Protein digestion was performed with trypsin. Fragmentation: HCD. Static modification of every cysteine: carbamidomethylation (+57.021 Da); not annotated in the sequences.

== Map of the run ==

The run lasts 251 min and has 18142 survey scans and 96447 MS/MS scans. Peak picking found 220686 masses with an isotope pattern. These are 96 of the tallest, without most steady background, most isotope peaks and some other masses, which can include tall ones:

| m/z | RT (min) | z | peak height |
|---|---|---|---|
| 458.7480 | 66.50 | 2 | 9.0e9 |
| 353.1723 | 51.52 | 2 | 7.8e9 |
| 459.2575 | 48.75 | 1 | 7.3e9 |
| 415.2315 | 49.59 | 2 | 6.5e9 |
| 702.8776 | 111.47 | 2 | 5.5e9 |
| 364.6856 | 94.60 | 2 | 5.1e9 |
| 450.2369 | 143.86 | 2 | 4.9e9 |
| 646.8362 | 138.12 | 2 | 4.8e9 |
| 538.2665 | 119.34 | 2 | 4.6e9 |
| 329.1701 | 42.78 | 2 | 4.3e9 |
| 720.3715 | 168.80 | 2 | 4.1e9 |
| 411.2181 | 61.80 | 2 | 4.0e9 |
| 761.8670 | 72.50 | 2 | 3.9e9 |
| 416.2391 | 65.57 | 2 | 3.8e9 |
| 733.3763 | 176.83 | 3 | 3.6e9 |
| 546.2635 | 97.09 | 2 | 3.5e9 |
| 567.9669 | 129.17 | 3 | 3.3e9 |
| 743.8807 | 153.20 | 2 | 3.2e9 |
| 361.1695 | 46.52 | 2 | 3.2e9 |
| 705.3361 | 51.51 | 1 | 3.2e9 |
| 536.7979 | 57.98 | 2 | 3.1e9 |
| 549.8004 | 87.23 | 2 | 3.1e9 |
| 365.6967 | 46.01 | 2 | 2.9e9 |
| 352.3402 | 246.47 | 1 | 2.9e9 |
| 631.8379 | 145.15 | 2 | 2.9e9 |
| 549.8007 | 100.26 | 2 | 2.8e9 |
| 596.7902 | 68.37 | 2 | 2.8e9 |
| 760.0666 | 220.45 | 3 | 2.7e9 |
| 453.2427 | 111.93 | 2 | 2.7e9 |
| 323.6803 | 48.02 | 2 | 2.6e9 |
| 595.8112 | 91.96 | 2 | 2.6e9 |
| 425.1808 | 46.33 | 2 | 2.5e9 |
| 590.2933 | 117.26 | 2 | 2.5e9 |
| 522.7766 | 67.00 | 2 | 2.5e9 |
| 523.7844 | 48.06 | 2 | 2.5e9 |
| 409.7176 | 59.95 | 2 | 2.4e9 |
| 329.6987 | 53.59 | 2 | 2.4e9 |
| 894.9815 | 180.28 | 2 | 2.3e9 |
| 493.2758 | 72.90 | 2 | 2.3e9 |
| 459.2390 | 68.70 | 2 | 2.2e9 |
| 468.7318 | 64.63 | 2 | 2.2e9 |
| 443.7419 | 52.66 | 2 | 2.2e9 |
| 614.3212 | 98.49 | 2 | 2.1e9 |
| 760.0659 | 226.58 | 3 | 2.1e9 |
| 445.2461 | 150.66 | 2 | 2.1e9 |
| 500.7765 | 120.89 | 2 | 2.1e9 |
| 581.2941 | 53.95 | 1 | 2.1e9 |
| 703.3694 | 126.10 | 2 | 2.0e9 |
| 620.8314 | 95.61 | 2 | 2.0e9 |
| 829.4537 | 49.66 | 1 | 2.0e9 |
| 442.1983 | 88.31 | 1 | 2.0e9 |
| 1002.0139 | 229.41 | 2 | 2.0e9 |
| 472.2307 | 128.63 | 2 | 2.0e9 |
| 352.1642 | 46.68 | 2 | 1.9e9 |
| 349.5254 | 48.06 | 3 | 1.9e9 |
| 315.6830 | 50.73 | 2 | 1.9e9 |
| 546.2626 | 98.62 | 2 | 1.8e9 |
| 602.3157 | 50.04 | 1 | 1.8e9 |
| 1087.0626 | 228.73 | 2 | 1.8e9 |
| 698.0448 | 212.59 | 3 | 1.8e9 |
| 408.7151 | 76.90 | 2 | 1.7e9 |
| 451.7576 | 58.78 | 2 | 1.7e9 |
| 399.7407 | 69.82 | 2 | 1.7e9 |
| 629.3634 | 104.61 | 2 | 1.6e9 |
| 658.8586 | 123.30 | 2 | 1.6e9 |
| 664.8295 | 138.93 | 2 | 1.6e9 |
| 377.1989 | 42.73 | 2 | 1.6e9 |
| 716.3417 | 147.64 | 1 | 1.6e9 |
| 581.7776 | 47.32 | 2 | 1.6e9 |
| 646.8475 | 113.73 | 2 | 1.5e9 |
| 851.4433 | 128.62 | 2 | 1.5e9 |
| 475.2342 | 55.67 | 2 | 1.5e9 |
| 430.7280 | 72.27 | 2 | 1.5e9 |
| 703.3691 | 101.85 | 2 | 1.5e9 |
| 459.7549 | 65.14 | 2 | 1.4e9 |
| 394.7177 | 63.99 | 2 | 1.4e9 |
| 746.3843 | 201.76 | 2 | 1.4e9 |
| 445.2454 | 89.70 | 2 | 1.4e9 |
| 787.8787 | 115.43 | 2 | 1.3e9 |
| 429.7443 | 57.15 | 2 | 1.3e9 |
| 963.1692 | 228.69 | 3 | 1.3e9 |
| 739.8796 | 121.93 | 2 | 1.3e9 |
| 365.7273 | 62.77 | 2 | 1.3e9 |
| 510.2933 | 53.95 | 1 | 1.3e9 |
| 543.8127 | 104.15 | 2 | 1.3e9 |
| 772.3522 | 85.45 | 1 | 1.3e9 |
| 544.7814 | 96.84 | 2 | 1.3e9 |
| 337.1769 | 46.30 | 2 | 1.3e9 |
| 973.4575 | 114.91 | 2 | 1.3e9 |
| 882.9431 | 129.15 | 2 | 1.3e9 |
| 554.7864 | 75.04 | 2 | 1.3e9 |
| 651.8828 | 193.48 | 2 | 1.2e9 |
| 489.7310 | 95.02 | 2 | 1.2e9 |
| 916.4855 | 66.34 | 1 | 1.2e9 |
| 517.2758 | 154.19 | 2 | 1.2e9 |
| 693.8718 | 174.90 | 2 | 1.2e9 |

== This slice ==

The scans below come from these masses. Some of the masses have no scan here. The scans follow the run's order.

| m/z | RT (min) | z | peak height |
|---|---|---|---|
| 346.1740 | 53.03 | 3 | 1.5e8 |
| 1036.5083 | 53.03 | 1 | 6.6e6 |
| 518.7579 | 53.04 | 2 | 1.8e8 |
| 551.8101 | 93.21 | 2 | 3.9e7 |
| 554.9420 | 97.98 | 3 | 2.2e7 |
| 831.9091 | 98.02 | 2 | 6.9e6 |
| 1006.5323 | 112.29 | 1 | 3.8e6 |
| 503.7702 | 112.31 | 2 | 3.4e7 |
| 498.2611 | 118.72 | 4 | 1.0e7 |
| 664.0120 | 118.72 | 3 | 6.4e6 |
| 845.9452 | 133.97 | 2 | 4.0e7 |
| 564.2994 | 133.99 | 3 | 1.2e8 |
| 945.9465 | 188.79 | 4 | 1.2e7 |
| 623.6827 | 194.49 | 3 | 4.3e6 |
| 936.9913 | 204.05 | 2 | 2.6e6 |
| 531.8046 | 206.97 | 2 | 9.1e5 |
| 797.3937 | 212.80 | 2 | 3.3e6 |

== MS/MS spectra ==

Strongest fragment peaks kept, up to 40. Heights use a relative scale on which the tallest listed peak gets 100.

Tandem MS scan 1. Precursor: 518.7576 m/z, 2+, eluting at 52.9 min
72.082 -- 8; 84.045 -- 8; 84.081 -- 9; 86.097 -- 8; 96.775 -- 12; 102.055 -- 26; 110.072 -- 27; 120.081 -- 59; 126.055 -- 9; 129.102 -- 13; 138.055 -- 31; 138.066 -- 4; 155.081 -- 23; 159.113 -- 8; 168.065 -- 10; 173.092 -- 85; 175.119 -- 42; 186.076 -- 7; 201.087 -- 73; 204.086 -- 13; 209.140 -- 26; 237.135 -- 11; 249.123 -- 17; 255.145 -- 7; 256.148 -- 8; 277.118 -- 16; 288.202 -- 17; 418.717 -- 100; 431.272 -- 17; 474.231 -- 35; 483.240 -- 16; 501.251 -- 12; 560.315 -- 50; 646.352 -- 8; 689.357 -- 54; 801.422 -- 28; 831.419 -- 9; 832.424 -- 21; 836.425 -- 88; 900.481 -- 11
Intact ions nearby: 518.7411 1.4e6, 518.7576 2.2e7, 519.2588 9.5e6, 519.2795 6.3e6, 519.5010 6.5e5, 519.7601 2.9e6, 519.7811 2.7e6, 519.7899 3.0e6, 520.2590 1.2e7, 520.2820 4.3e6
Best candidate: AEFEEQKR
Confidence: 99%
Matched peaks:
72.082 -- 8 [n/a]; 84.045 -- 8 [imm(E-H2O)]; 84.081 -- 9 [imm(K-NH3)]; 86.097 -- 8 [n/a]; 96.775 -- 12 [n/a]; 102.055 -- 26 [imm(E)]; 110.072 -- 27 [n/a]; 120.081 -- 59 [imm(F)]; 126.055 -- 9 [n/a]; 129.102 -- 13 [n/a]; 138.055 -- 31 [n/a]; 138.066 -- 4 [n/a]; 155.081 -- 23 [n/a]; 159.113 -- 8 [n/a]; 168.065 -- 10 [n/a]; 173.092 -- 85 [a2]; 175.119 -- 42 [y1]; 186.076 -- 7 [n/a]; 201.087 -- 73 [b2]; 204.086 -- 13 [n/a]; 209.140 -- 26 [n/a]; 237.135 -- 11 [n/a]; 249.123 -- 17 [internal-EF-CO]; 255.145 -- 7 [n/a]; 256.148 -- 8 [n/a]; 277.118 -- 16 [internal-EF]; 288.202 -- 17 [n/a]; 418.717 -- 100 [y6^2]; 431.272 -- 17 [y3]; 474.231 -- 35 [y7-H2O^2]; 483.240 -- 16 [y7^2]; 501.251 -- 12 [n/a]; 560.315 -- 50 [y4]; 646.352 -- 8 [n/a]; 689.357 -- 54 [y5]; 801.422 -- 28 [n/a]; 831.419 -- 9 [n/a]; 832.424 -- 21 [n/a]; 836.425 -- 88 [y6]; 900.481 -- 11 [n/a]

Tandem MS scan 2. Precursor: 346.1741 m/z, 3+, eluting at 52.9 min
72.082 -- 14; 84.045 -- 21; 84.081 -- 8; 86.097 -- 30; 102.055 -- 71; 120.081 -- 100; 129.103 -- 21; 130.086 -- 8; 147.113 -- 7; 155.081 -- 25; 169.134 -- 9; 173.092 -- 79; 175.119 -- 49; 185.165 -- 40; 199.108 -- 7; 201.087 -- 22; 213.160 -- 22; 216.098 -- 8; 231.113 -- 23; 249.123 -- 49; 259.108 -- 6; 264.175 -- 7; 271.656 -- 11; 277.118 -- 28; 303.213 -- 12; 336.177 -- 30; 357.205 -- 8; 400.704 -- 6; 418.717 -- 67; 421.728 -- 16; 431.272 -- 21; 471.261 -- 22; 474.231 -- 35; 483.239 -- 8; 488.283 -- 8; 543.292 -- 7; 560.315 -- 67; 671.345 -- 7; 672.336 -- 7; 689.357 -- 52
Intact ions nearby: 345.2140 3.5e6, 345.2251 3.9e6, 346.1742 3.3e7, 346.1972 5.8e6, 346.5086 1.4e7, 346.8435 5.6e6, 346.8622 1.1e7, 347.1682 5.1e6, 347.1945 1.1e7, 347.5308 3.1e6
The same neutral mass as scan 1, at another charge and at about the same time. The peaks in common include scan 1's b2, y1, y3, y4, y5, y6^2 and y7^2.
Best candidate: AEFEEQKR
Confidence: 99%
Matched peaks:
72.082 -- 14 [n/a]; 84.045 -- 21 [imm(E-H2O)]; 84.081 -- 8 [imm(K-NH3)]; 86.097 -- 30 [n/a]; 102.055 -- 71 [imm(E)]; 120.081 -- 100 [imm(F)]; 129.103 -- 21 [n/a]; 130.086 -- 8 [n/a]; 147.113 -- 7 [n/a]; 155.081 -- 25 [n/a]; 169.134 -- 9 [n/a]; 173.092 -- 79 [a2]; 175.119 -- 49 [y1]; 185.165 -- 40 [n/a]; 199.108 -- 7 [n/a]; 201.087 -- 22 [b2]; 213.160 -- 22 [n/a]; 216.098 -- 8 [n/a]; 231.113 -- 23 [n/a]; 249.123 -- 49 [internal-EF-CO]; 259.108 -- 6 [internal-EF-H2O]; 264.175 -- 7 [n/a]; 271.656 -- 11 [y4-H2O^2]; 277.118 -- 28 [internal-EF]; 303.213 -- 12 [y2]; 336.177 -- 30 [y5-H2O^2]; 357.205 -- 8 [n/a]; 400.704 -- 6 [n/a]; 418.717 -- 67 [y6^2]; 421.728 -- 16 [n/a]; 431.272 -- 21 [y3]; 471.261 -- 22 [n/a]; 474.231 -- 35 [y7-H2O^2]; 483.239 -- 8 [y7^2]; 488.283 -- 8 [n/a]; 543.292 -- 7 [y4-NH3]; 560.315 -- 67 [y4]; 671.345 -- 7 [y5-H2O]; 672.336 -- 7 [y5-NH3]; 689.357 -- 52 [y5]

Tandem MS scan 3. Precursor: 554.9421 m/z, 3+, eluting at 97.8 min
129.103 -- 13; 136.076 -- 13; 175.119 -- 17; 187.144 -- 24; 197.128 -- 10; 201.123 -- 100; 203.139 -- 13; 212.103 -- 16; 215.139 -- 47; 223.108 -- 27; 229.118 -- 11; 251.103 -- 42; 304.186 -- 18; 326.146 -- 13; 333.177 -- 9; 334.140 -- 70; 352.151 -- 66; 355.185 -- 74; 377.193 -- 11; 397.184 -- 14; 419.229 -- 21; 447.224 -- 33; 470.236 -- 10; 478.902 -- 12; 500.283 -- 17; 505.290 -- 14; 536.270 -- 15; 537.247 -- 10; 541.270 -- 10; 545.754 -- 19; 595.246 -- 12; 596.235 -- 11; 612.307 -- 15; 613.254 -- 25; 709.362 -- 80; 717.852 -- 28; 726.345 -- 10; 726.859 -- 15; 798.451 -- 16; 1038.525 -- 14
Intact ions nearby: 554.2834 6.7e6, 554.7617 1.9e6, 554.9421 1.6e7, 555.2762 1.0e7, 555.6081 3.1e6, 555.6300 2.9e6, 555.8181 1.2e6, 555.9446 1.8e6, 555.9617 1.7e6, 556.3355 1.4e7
Best candidate: DLPNNASEIPAAHKGE
Confidence: 90%
Matched peaks:
129.103 -- 13 [n/a]; 136.076 -- 13 [n/a]; 175.119 -- 17 [n/a]; 187.144 -- 24 [n/a]; 197.128 -- 10 [n/a]; 201.123 -- 100 [a2]; 203.139 -- 13 [n/a]; 212.103 -- 16 [n/a]; 215.139 -- 47 [n/a]; 223.108 -- 27 [n/a]; 229.118 -- 11 [b2]; 251.103 -- 42 [n/a]; 304.186 -- 18 [n/a]; 326.146 -- 13 [internal-PNN]; 333.177 -- 9 [y3]; 334.140 -- 70 [n/a]; 352.151 -- 66 [n/a]; 355.185 -- 74 [y7^2]; 377.193 -- 11 [internal-PAAH]; 397.184 -- 14 [internal-PNNA]; 419.229 -- 21 [n/a]; 447.224 -- 33 [n/a]; 470.236 -- 10 [y4]; 478.902 -- 12 [y14^3]; 500.283 -- 17 [n/a]; 505.290 -- 14 [internal-PAAHK]; 536.270 -- 15 [n/a]; 537.247 -- 10 [n/a]; 541.270 -- 10 [y5]; 545.754 -- 19 [n/a]; 595.246 -- 12 [n/a]; 596.235 -- 11 [n/a]; 612.307 -- 15 [y6]; 613.254 -- 25 [internal-PNNASE]; 709.362 -- 80 [y7]; 717.852 -- 28 [y14^2]; 726.345 -- 10 [n/a]; 726.859 -- 15 [n/a]; 798.451 -- 16 [n/a]; 1038.525 -- 14 [y10]

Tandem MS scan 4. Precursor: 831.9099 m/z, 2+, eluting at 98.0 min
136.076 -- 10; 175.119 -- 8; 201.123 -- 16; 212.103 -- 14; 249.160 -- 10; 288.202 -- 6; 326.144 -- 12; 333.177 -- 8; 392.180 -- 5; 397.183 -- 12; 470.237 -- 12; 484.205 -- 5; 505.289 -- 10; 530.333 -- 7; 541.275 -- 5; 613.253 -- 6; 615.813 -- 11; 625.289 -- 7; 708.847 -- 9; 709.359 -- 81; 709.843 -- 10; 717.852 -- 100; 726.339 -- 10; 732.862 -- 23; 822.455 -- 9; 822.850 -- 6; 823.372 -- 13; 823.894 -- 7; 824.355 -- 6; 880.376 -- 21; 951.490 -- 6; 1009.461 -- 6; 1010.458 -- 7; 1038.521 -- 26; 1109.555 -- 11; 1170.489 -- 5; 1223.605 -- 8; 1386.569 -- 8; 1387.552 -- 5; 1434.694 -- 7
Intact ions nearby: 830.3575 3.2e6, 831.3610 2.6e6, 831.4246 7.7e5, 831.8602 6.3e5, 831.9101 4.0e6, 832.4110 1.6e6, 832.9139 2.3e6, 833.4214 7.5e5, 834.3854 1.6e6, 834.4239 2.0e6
The same neutral mass as scan 3, in a different charge state and at about the same time. Recurring here: scan 3's y3, y4, y5, y7, y10 and y14^2.
Best candidate: DLPNNASEIPAAHKGE
Confidence: 99%
Matched peaks:
136.076 -- 10 [n/a]; 175.119 -- 8 [n/a]; 201.123 -- 16 [a2]; 212.103 -- 14 [internal-PN]; 249.160 -- 10 [n/a]; 288.202 -- 6 [n/a]; 326.144 -- 12 [internal-PNN]; 333.177 -- 8 [y3]; 392.180 -- 5 [n/a]; 397.183 -- 12 [internal-PNNA]; 470.237 -- 12 [y4]; 484.205 -- 5 [n/a]; 505.289 -- 10 [internal-PAAHK]; 530.333 -- 7 [n/a]; 541.275 -- 5 [y5]; 613.253 -- 6 [internal-PNNASE]; 615.813 -- 11 [n/a]; 625.289 -- 7 [b6]; 708.847 -- 9 [y14-H2O^2]; 709.359 -- 81 [y7]; 709.843 -- 10 [n/a]; 717.852 -- 100 [y14^2]; 726.339 -- 10 [n/a]; 732.862 -- 23 [n/a]; 822.455 -- 9 [y8]; 822.850 -- 6 [n/a]; 823.372 -- 13 [n/a]; 823.894 -- 7 [n/a]; 824.355 -- 6 [b8-NH3]; 880.376 -- 21 [n/a]; 951.490 -- 6 [y9]; 1009.461 -- 6 [n/a]; 1010.458 -- 7 [n/a]; 1038.521 -- 26 [y10]; 1109.555 -- 11 [y11]; 1170.489 -- 5 [n/a]; 1223.605 -- 8 [y12]; 1386.569 -- 8 [n/a]; 1387.552 -- 5 [n/a]; 1434.694 -- 7 [y14]

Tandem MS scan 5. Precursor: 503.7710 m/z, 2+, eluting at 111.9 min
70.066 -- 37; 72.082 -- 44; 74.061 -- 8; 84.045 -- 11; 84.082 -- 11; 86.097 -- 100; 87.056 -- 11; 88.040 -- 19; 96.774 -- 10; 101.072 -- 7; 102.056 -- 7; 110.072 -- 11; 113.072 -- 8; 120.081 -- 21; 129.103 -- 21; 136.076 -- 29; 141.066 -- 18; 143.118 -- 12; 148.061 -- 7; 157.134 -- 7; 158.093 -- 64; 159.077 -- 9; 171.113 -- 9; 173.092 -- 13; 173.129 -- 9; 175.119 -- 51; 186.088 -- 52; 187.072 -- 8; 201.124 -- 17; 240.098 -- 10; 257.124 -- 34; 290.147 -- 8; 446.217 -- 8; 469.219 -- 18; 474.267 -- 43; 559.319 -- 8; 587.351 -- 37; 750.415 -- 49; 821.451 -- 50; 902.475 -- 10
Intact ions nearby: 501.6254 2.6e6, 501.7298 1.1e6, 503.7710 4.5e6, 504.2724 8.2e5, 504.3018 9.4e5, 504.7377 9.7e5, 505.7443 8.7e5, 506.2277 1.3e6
Best candidate: NAAYLGIER
Confidence: 99%
Matched peaks:
70.066 -- 37 [n/a]; 72.082 -- 44 [n/a]; 74.061 -- 8 [n/a]; 84.045 -- 11 [imm(E-H2O)]; 84.082 -- 11 [n/a]; 86.097 -- 100 [imm(L/I)]; 87.056 -- 11 [a1]; 88.040 -- 19 [n/a]; 96.774 -- 10 [n/a]; 101.072 -- 7 [n/a]; 102.056 -- 7 [imm(E)]; 110.072 -- 11 [n/a]; 113.072 -- 8 [n/a]; 120.081 -- 21 [n/a]; 129.103 -- 21 [n/a]; 136.076 -- 29 [imm(Y)]; 141.066 -- 18 [n/a]; 143.118 -- 12 [internal-LG-CO]; 148.061 -- 7 [n/a]; 157.134 -- 7 [n/a]; 158.093 -- 64 [a2]; 159.077 -- 9 [n/a]; 171.113 -- 9 [internal-LG]; 173.092 -- 13 [n/a]; 173.129 -- 9 [n/a]; 175.119 -- 51 [y1]; 186.088 -- 52 [b2]; 187.072 -- 8 [n/a]; 201.124 -- 17 [n/a]; 240.098 -- 10 [b3-NH3]; 257.124 -- 34 [b3]; 290.147 -- 8 [n/a]; 446.217 -- 8 [n/a]; 469.219 -- 18 [n/a]; 474.267 -- 43 [y4]; 559.319 -- 8 [n/a]; 587.351 -- 37 [y5]; 750.415 -- 49 [y6]; 821.451 -- 50 [y7]; 902.475 -- 10 [n/a]

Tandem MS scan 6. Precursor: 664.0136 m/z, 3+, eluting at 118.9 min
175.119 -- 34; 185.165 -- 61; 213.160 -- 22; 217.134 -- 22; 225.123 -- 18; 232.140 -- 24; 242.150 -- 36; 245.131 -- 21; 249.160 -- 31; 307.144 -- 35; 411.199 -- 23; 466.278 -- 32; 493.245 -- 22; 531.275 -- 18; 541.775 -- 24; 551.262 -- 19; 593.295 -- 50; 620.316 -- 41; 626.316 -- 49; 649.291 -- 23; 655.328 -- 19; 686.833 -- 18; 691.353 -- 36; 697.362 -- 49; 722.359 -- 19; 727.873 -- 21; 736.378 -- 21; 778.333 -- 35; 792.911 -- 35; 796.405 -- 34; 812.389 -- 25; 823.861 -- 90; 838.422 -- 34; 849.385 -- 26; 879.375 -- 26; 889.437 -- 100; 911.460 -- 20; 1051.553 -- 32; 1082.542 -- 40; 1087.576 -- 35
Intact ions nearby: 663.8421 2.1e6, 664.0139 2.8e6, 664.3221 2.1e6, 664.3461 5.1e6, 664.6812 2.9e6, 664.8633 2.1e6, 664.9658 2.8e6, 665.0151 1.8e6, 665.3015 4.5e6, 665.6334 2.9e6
Best candidate: IVGEHNRPPDLELNVCK
Confidence: 85%
Alternatives: something unlisted - 15%
Matched peaks:
175.119 -- 34 [n/a]; 185.165 -- 61 [a2]; 213.160 -- 22 [b2]; 217.134 -- 22 [n/a]; 225.123 -- 18 [n/a]; 232.140 -- 24 [n/a]; 242.150 -- 36 [n/a]; 245.131 -- 21 [n/a]; 249.160 -- 31 [n/a]; 307.144 -- 35 [y2]; 411.199 -- 23 [n/a]; 466.278 -- 32 [n/a]; 493.245 -- 22 [n/a]; 531.275 -- 18 [n/a]; 541.775 -- 24 [n/a]; 551.262 -- 19 [n/a]; 593.295 -- 50 [y15^3]; 620.316 -- 41 [n/a]; 626.316 -- 49 [y16^3]; 649.291 -- 23 [n/a]; 655.328 -- 19 [n/a]; 686.833 -- 18 [n/a]; 691.353 -- 36 [n/a]; 697.362 -- 49 [n/a]; 722.359 -- 19 [n/a]; 727.873 -- 21 [y12^2]; 736.378 -- 21 [n/a]; 778.333 -- 35 [n/a]; 792.911 -- 35 [b14^2]; 796.405 -- 34 [y13^2]; 812.389 -- 25 [n/a]; 823.861 -- 90 [n/a]; 838.422 -- 34 [n/a]; 849.385 -- 26 [n/a]; 879.375 -- 26 [n/a]; 889.437 -- 100 [y15^2]; 911.460 -- 20 [n/a]; 1051.553 -- 32 [n/a]; 1082.542 -- 40 [n/a]; 1087.576 -- 35 [n/a]

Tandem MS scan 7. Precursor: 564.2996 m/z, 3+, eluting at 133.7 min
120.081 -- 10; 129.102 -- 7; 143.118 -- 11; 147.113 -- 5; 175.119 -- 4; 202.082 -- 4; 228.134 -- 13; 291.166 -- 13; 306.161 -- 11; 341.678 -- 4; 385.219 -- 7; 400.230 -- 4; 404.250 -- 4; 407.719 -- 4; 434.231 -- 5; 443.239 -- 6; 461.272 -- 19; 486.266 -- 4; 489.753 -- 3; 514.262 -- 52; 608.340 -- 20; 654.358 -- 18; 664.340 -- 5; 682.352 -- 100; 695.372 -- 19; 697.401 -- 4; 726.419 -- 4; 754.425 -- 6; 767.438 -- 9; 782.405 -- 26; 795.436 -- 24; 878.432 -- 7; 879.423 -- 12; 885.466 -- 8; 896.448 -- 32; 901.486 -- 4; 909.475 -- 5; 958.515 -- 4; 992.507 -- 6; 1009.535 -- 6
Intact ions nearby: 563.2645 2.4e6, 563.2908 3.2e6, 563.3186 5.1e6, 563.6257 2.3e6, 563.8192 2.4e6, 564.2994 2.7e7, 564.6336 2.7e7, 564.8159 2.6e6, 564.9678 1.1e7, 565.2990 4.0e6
Best candidate: REVEPALNSSFGLGSK
Confidence: 99%
Matched peaks:
120.081 -- 10 [imm(F)]; 129.102 -- 7 [y1-H2O]; 143.118 -- 11 [n/a]; 147.113 -- 5 [y1]; 175.119 -- 4 [n/a]; 202.082 -- 4 [internal-NS]; 228.134 -- 13 [internal-LN]; 291.166 -- 13 [y3]; 306.161 -- 11 [b5^2]; 341.678 -- 4 [b6^2]; 385.219 -- 7 [b3]; 400.230 -- 4 [n/a]; 404.250 -- 4 [y4]; 407.719 -- 4 [n/a]; 434.231 -- 5 [n/a]; 443.239 -- 6 [n/a]; 461.272 -- 19 [y5]; 486.266 -- 4 [a4]; 489.753 -- 3 [b9-H2O^2]; 514.262 -- 52 [b4]; 608.340 -- 20 [y6]; 654.358 -- 18 [a6]; 664.340 -- 5 [b6-H2O]; 682.352 -- 100 [b6]; 695.372 -- 19 [y7]; 697.401 -- 4 [n/a]; 726.419 -- 4 [n/a]; 754.425 -- 6 [n/a]; 767.438 -- 9 [a7]; 782.405 -- 26 [y8]; 795.436 -- 24 [b7]; 878.432 -- 7 [y9-H2O]; 879.423 -- 12 [y9-NH3]; 885.466 -- 8 [n/a]; 896.448 -- 32 [y9]; 901.486 -- 4 [n/a]; 909.475 -- 5 [b8]; 958.515 -- 4 [n/a]; 992.507 -- 6 [y10-NH3]; 1009.535 -- 6 [y10]

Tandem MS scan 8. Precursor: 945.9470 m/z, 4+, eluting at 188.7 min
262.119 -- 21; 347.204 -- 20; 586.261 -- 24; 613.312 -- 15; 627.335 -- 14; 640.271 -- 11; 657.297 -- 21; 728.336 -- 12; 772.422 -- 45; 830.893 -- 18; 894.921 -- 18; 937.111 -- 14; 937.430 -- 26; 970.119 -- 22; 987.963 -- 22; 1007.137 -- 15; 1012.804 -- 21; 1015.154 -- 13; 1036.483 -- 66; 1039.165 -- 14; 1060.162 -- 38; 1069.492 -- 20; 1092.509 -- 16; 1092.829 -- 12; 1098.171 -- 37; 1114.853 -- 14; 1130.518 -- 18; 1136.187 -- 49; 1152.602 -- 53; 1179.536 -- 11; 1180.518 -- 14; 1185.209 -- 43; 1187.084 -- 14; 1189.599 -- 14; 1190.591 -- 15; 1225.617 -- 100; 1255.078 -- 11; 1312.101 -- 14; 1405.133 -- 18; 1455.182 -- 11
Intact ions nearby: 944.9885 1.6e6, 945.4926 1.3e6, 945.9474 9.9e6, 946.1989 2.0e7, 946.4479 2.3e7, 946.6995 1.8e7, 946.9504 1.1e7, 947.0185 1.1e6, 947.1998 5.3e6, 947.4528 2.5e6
Best candidate: not identified

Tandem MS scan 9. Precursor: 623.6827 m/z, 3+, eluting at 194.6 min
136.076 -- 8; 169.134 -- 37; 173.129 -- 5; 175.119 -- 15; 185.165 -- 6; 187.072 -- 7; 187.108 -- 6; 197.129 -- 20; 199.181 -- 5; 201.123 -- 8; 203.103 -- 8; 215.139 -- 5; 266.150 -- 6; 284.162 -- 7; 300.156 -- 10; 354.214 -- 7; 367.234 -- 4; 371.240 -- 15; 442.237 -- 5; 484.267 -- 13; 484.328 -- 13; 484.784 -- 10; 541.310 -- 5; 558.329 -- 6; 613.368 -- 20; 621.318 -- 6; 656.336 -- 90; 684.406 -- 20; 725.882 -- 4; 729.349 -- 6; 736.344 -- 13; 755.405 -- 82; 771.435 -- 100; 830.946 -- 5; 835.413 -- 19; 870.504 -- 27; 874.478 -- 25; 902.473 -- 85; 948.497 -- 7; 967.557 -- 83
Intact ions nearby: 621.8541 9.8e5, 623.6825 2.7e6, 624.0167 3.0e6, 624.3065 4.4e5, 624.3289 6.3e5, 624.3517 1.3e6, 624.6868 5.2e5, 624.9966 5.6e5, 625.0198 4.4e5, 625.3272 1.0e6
Best candidate: RGDIVDVFPVSAELPVR
Confidence: 99%
Matched peaks:
136.076 -- 8 [n/a]; 169.134 -- 37 [internal-PV-CO]; 173.129 -- 5 [n/a]; 175.119 -- 15 [y1]; 185.165 -- 6 [n/a]; 187.072 -- 7 [n/a]; 187.108 -- 6 [internal-VS]; 197.129 -- 20 [internal-PV]; 199.181 -- 5 [n/a]; 201.123 -- 8 [n/a]; 203.103 -- 8 [n/a]; 215.139 -- 5 [n/a]; 266.150 -- 6 [internal-PVS-H2O]; 284.162 -- 7 [internal-PVS]; 300.156 -- 10 [n/a]; 354.214 -- 7 [y3-NH3]; 367.234 -- 4 [n/a]; 371.240 -- 15 [y3]; 442.237 -- 5 [b4]; 484.267 -- 13 [n/a]; 484.328 -- 13 [y4]; 484.784 -- 10 [n/a]; 541.310 -- 5 [b5]; 558.329 -- 6 [n/a]; 613.368 -- 20 [y5]; 621.318 -- 6 [n/a]; 656.336 -- 90 [b6]; 684.406 -- 20 [y6]; 725.882 -- 4 [n/a]; 729.349 -- 6 [n/a]; 736.344 -- 13 [n/a]; 755.405 -- 82 [b7]; 771.435 -- 100 [y7]; 830.946 -- 5 [n/a]; 835.413 -- 19 [n/a]; 870.504 -- 27 [y8]; 874.478 -- 25 [a8]; 902.473 -- 85 [b8]; 948.497 -- 7 [n/a]; 967.557 -- 83 [y9]

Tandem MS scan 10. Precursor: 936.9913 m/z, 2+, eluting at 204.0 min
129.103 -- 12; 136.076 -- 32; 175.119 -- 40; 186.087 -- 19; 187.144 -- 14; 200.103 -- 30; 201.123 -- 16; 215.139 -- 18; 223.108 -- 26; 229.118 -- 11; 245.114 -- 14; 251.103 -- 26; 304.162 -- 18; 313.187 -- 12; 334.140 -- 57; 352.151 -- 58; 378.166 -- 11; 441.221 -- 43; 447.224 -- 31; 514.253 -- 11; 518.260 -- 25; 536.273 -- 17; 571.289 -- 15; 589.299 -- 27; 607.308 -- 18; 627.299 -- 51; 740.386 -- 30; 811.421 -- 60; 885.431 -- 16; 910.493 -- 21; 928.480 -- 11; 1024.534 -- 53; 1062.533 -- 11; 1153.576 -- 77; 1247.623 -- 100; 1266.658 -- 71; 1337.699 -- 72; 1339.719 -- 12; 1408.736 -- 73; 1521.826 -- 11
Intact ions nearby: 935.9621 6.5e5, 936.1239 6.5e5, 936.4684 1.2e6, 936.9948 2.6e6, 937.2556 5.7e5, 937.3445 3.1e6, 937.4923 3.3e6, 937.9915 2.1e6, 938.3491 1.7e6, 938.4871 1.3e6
Best candidate: no confident match

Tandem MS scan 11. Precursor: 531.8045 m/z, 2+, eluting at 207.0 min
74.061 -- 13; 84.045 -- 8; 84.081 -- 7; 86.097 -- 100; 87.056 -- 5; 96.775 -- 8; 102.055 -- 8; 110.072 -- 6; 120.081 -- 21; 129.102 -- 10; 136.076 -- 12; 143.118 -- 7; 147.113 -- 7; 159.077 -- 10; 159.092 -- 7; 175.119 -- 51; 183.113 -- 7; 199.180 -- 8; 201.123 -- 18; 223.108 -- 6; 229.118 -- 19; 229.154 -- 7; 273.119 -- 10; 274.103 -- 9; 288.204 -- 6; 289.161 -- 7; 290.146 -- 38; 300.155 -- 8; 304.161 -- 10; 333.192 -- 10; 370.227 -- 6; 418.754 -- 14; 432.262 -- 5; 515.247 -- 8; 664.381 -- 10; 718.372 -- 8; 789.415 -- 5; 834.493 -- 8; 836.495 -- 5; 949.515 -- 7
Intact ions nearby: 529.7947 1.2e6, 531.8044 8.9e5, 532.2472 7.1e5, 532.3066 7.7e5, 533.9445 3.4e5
Best candidate: LDAVAFLWK
Confidence: 95%
Matched peaks:
74.061 -- 13 [n/a]; 84.045 -- 8 [n/a]; 84.081 -- 7 [imm(K-NH3)]; 86.097 -- 100 [imm(L/I)]; 87.056 -- 5 [n/a]; 96.775 -- 8 [n/a]; 102.055 -- 8 [n/a]; 110.072 -- 6 [n/a]; 120.081 -- 21 [imm(F)]; 129.102 -- 10 [y1-H2O]; 136.076 -- 12 [n/a]; 143.118 -- 7 [n/a]; 147.113 -- 7 [y1]; 159.077 -- 10 [n/a]; 159.092 -- 7 [imm(W)]; 175.119 -- 51 [n/a]; 183.113 -- 7 [n/a]; 199.180 -- 8 [n/a]; 201.123 -- 18 [a2]; 223.108 -- 6 [n/a]; 229.118 -- 19 [b2]; 229.154 -- 7 [n/a]; 273.119 -- 10 [n/a]; 274.103 -- 9 [n/a]; 288.204 -- 6 [n/a]; 289.161 -- 7 [n/a]; 290.146 -- 38 [n/a]; 300.155 -- 8 [b3]; 304.161 -- 10 [n/a]; 333.192 -- 10 [y2]; 370.227 -- 6 [n/a]; 418.754 -- 14 [n/a]; 432.262 -- 5 [n/a]; 515.247 -- 8 [n/a]; 664.381 -- 10 [y5]; 718.372 -- 8 [n/a]; 789.415 -- 5 [n/a]; 834.493 -- 8 [y7]; 836.495 -- 5 [n/a]; 949.515 -- 7 [y8]

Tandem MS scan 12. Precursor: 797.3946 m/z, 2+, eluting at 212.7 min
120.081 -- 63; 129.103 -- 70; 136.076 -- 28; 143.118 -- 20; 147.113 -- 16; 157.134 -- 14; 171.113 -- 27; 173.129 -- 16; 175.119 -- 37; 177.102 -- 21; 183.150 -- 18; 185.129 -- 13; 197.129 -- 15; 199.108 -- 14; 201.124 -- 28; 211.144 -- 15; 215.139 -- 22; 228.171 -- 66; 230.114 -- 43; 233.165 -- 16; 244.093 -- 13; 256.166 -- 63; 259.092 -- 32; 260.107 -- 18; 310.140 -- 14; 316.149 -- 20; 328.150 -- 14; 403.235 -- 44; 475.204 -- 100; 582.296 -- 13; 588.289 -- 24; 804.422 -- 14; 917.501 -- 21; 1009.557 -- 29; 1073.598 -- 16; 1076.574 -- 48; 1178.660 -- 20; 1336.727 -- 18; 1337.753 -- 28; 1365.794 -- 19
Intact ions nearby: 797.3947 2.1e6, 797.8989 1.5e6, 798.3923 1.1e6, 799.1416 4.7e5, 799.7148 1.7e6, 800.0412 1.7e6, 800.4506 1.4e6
Best candidate: GMAALGYTLQLPTEE
Confidence: 60%
Alternatives: something unlisted - 40%
Matched peaks:
120.081 -- 63 [n/a]; 129.103 -- 70 [n/a]; 136.076 -- 28 [imm(Y)]; 143.118 -- 20 [n/a]; 147.113 -- 16 [n/a]; 157.134 -- 14 [n/a]; 171.113 -- 27 [n/a]; 173.129 -- 16 [n/a]; 175.119 -- 37 [n/a]; 177.102 -- 21 [n/a]; 183.150 -- 18 [n/a]; 185.129 -- 13 [n/a]; 197.129 -- 15 [n/a]; 199.108 -- 14 [n/a]; 201.124 -- 28 [n/a]; 211.144 -- 15 [n/a]; 215.139 -- 22 [n/a]; 228.171 -- 66 [n/a]; 230.114 -- 43 [n/a]; 233.165 -- 16 [n/a]; 244.093 -- 13 [n/a]; 256.166 -- 63 [n/a]; 259.092 -- 32 [y2-H2O]; 260.107 -- 18 [b3]; 310.140 -- 14 [n/a]; 316.149 -- 20 [n/a]; 328.150 -- 14 [n/a]; 403.235 -- 44 [n/a]; 475.204 -- 100 [y4]; 582.296 -- 13 [n/a]; 588.289 -- 24 [y5]; 804.422 -- 14 [n/a]; 917.501 -- 21 [n/a]; 1009.557 -- 29 [n/a]; 1073.598 -- 16 [n/a]; 1076.574 -- 48 [n/a]; 1178.660 -- 20 [n/a]; 1336.727 -- 18 [n/a]; 1337.753 -- 28 [n/a]; 1365.794 -- 19 [n/a]

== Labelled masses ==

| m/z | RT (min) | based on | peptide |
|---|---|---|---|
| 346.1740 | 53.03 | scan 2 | AEFEEQKR |
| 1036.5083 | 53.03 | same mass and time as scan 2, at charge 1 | AEFEEQKR |
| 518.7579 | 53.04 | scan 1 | AEFEEQKR |
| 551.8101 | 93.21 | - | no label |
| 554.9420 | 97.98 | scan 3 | DLPNNASEIPAAHKGE |
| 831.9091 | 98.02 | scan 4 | DLPNNASEIPAAHKGE |
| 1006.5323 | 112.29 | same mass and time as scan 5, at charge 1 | NAAYLGIER |
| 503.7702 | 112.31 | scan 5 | NAAYLGIER |
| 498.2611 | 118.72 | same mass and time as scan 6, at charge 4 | IVGEHNRPPDLELNVCK |
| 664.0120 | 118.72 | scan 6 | IVGEHNRPPDLELNVCK |
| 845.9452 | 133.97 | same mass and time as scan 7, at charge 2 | REVEPALNSSFGLGSK |
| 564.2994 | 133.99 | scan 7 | REVEPALNSSFGLGSK |
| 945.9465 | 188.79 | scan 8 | no label |
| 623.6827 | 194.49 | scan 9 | RGDIVDVFPVSAELPVR |
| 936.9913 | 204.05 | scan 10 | no label |
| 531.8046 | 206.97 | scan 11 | LDAVAFLWK |
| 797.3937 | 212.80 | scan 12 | GMAALGYTLQLPTEE (uncertain) |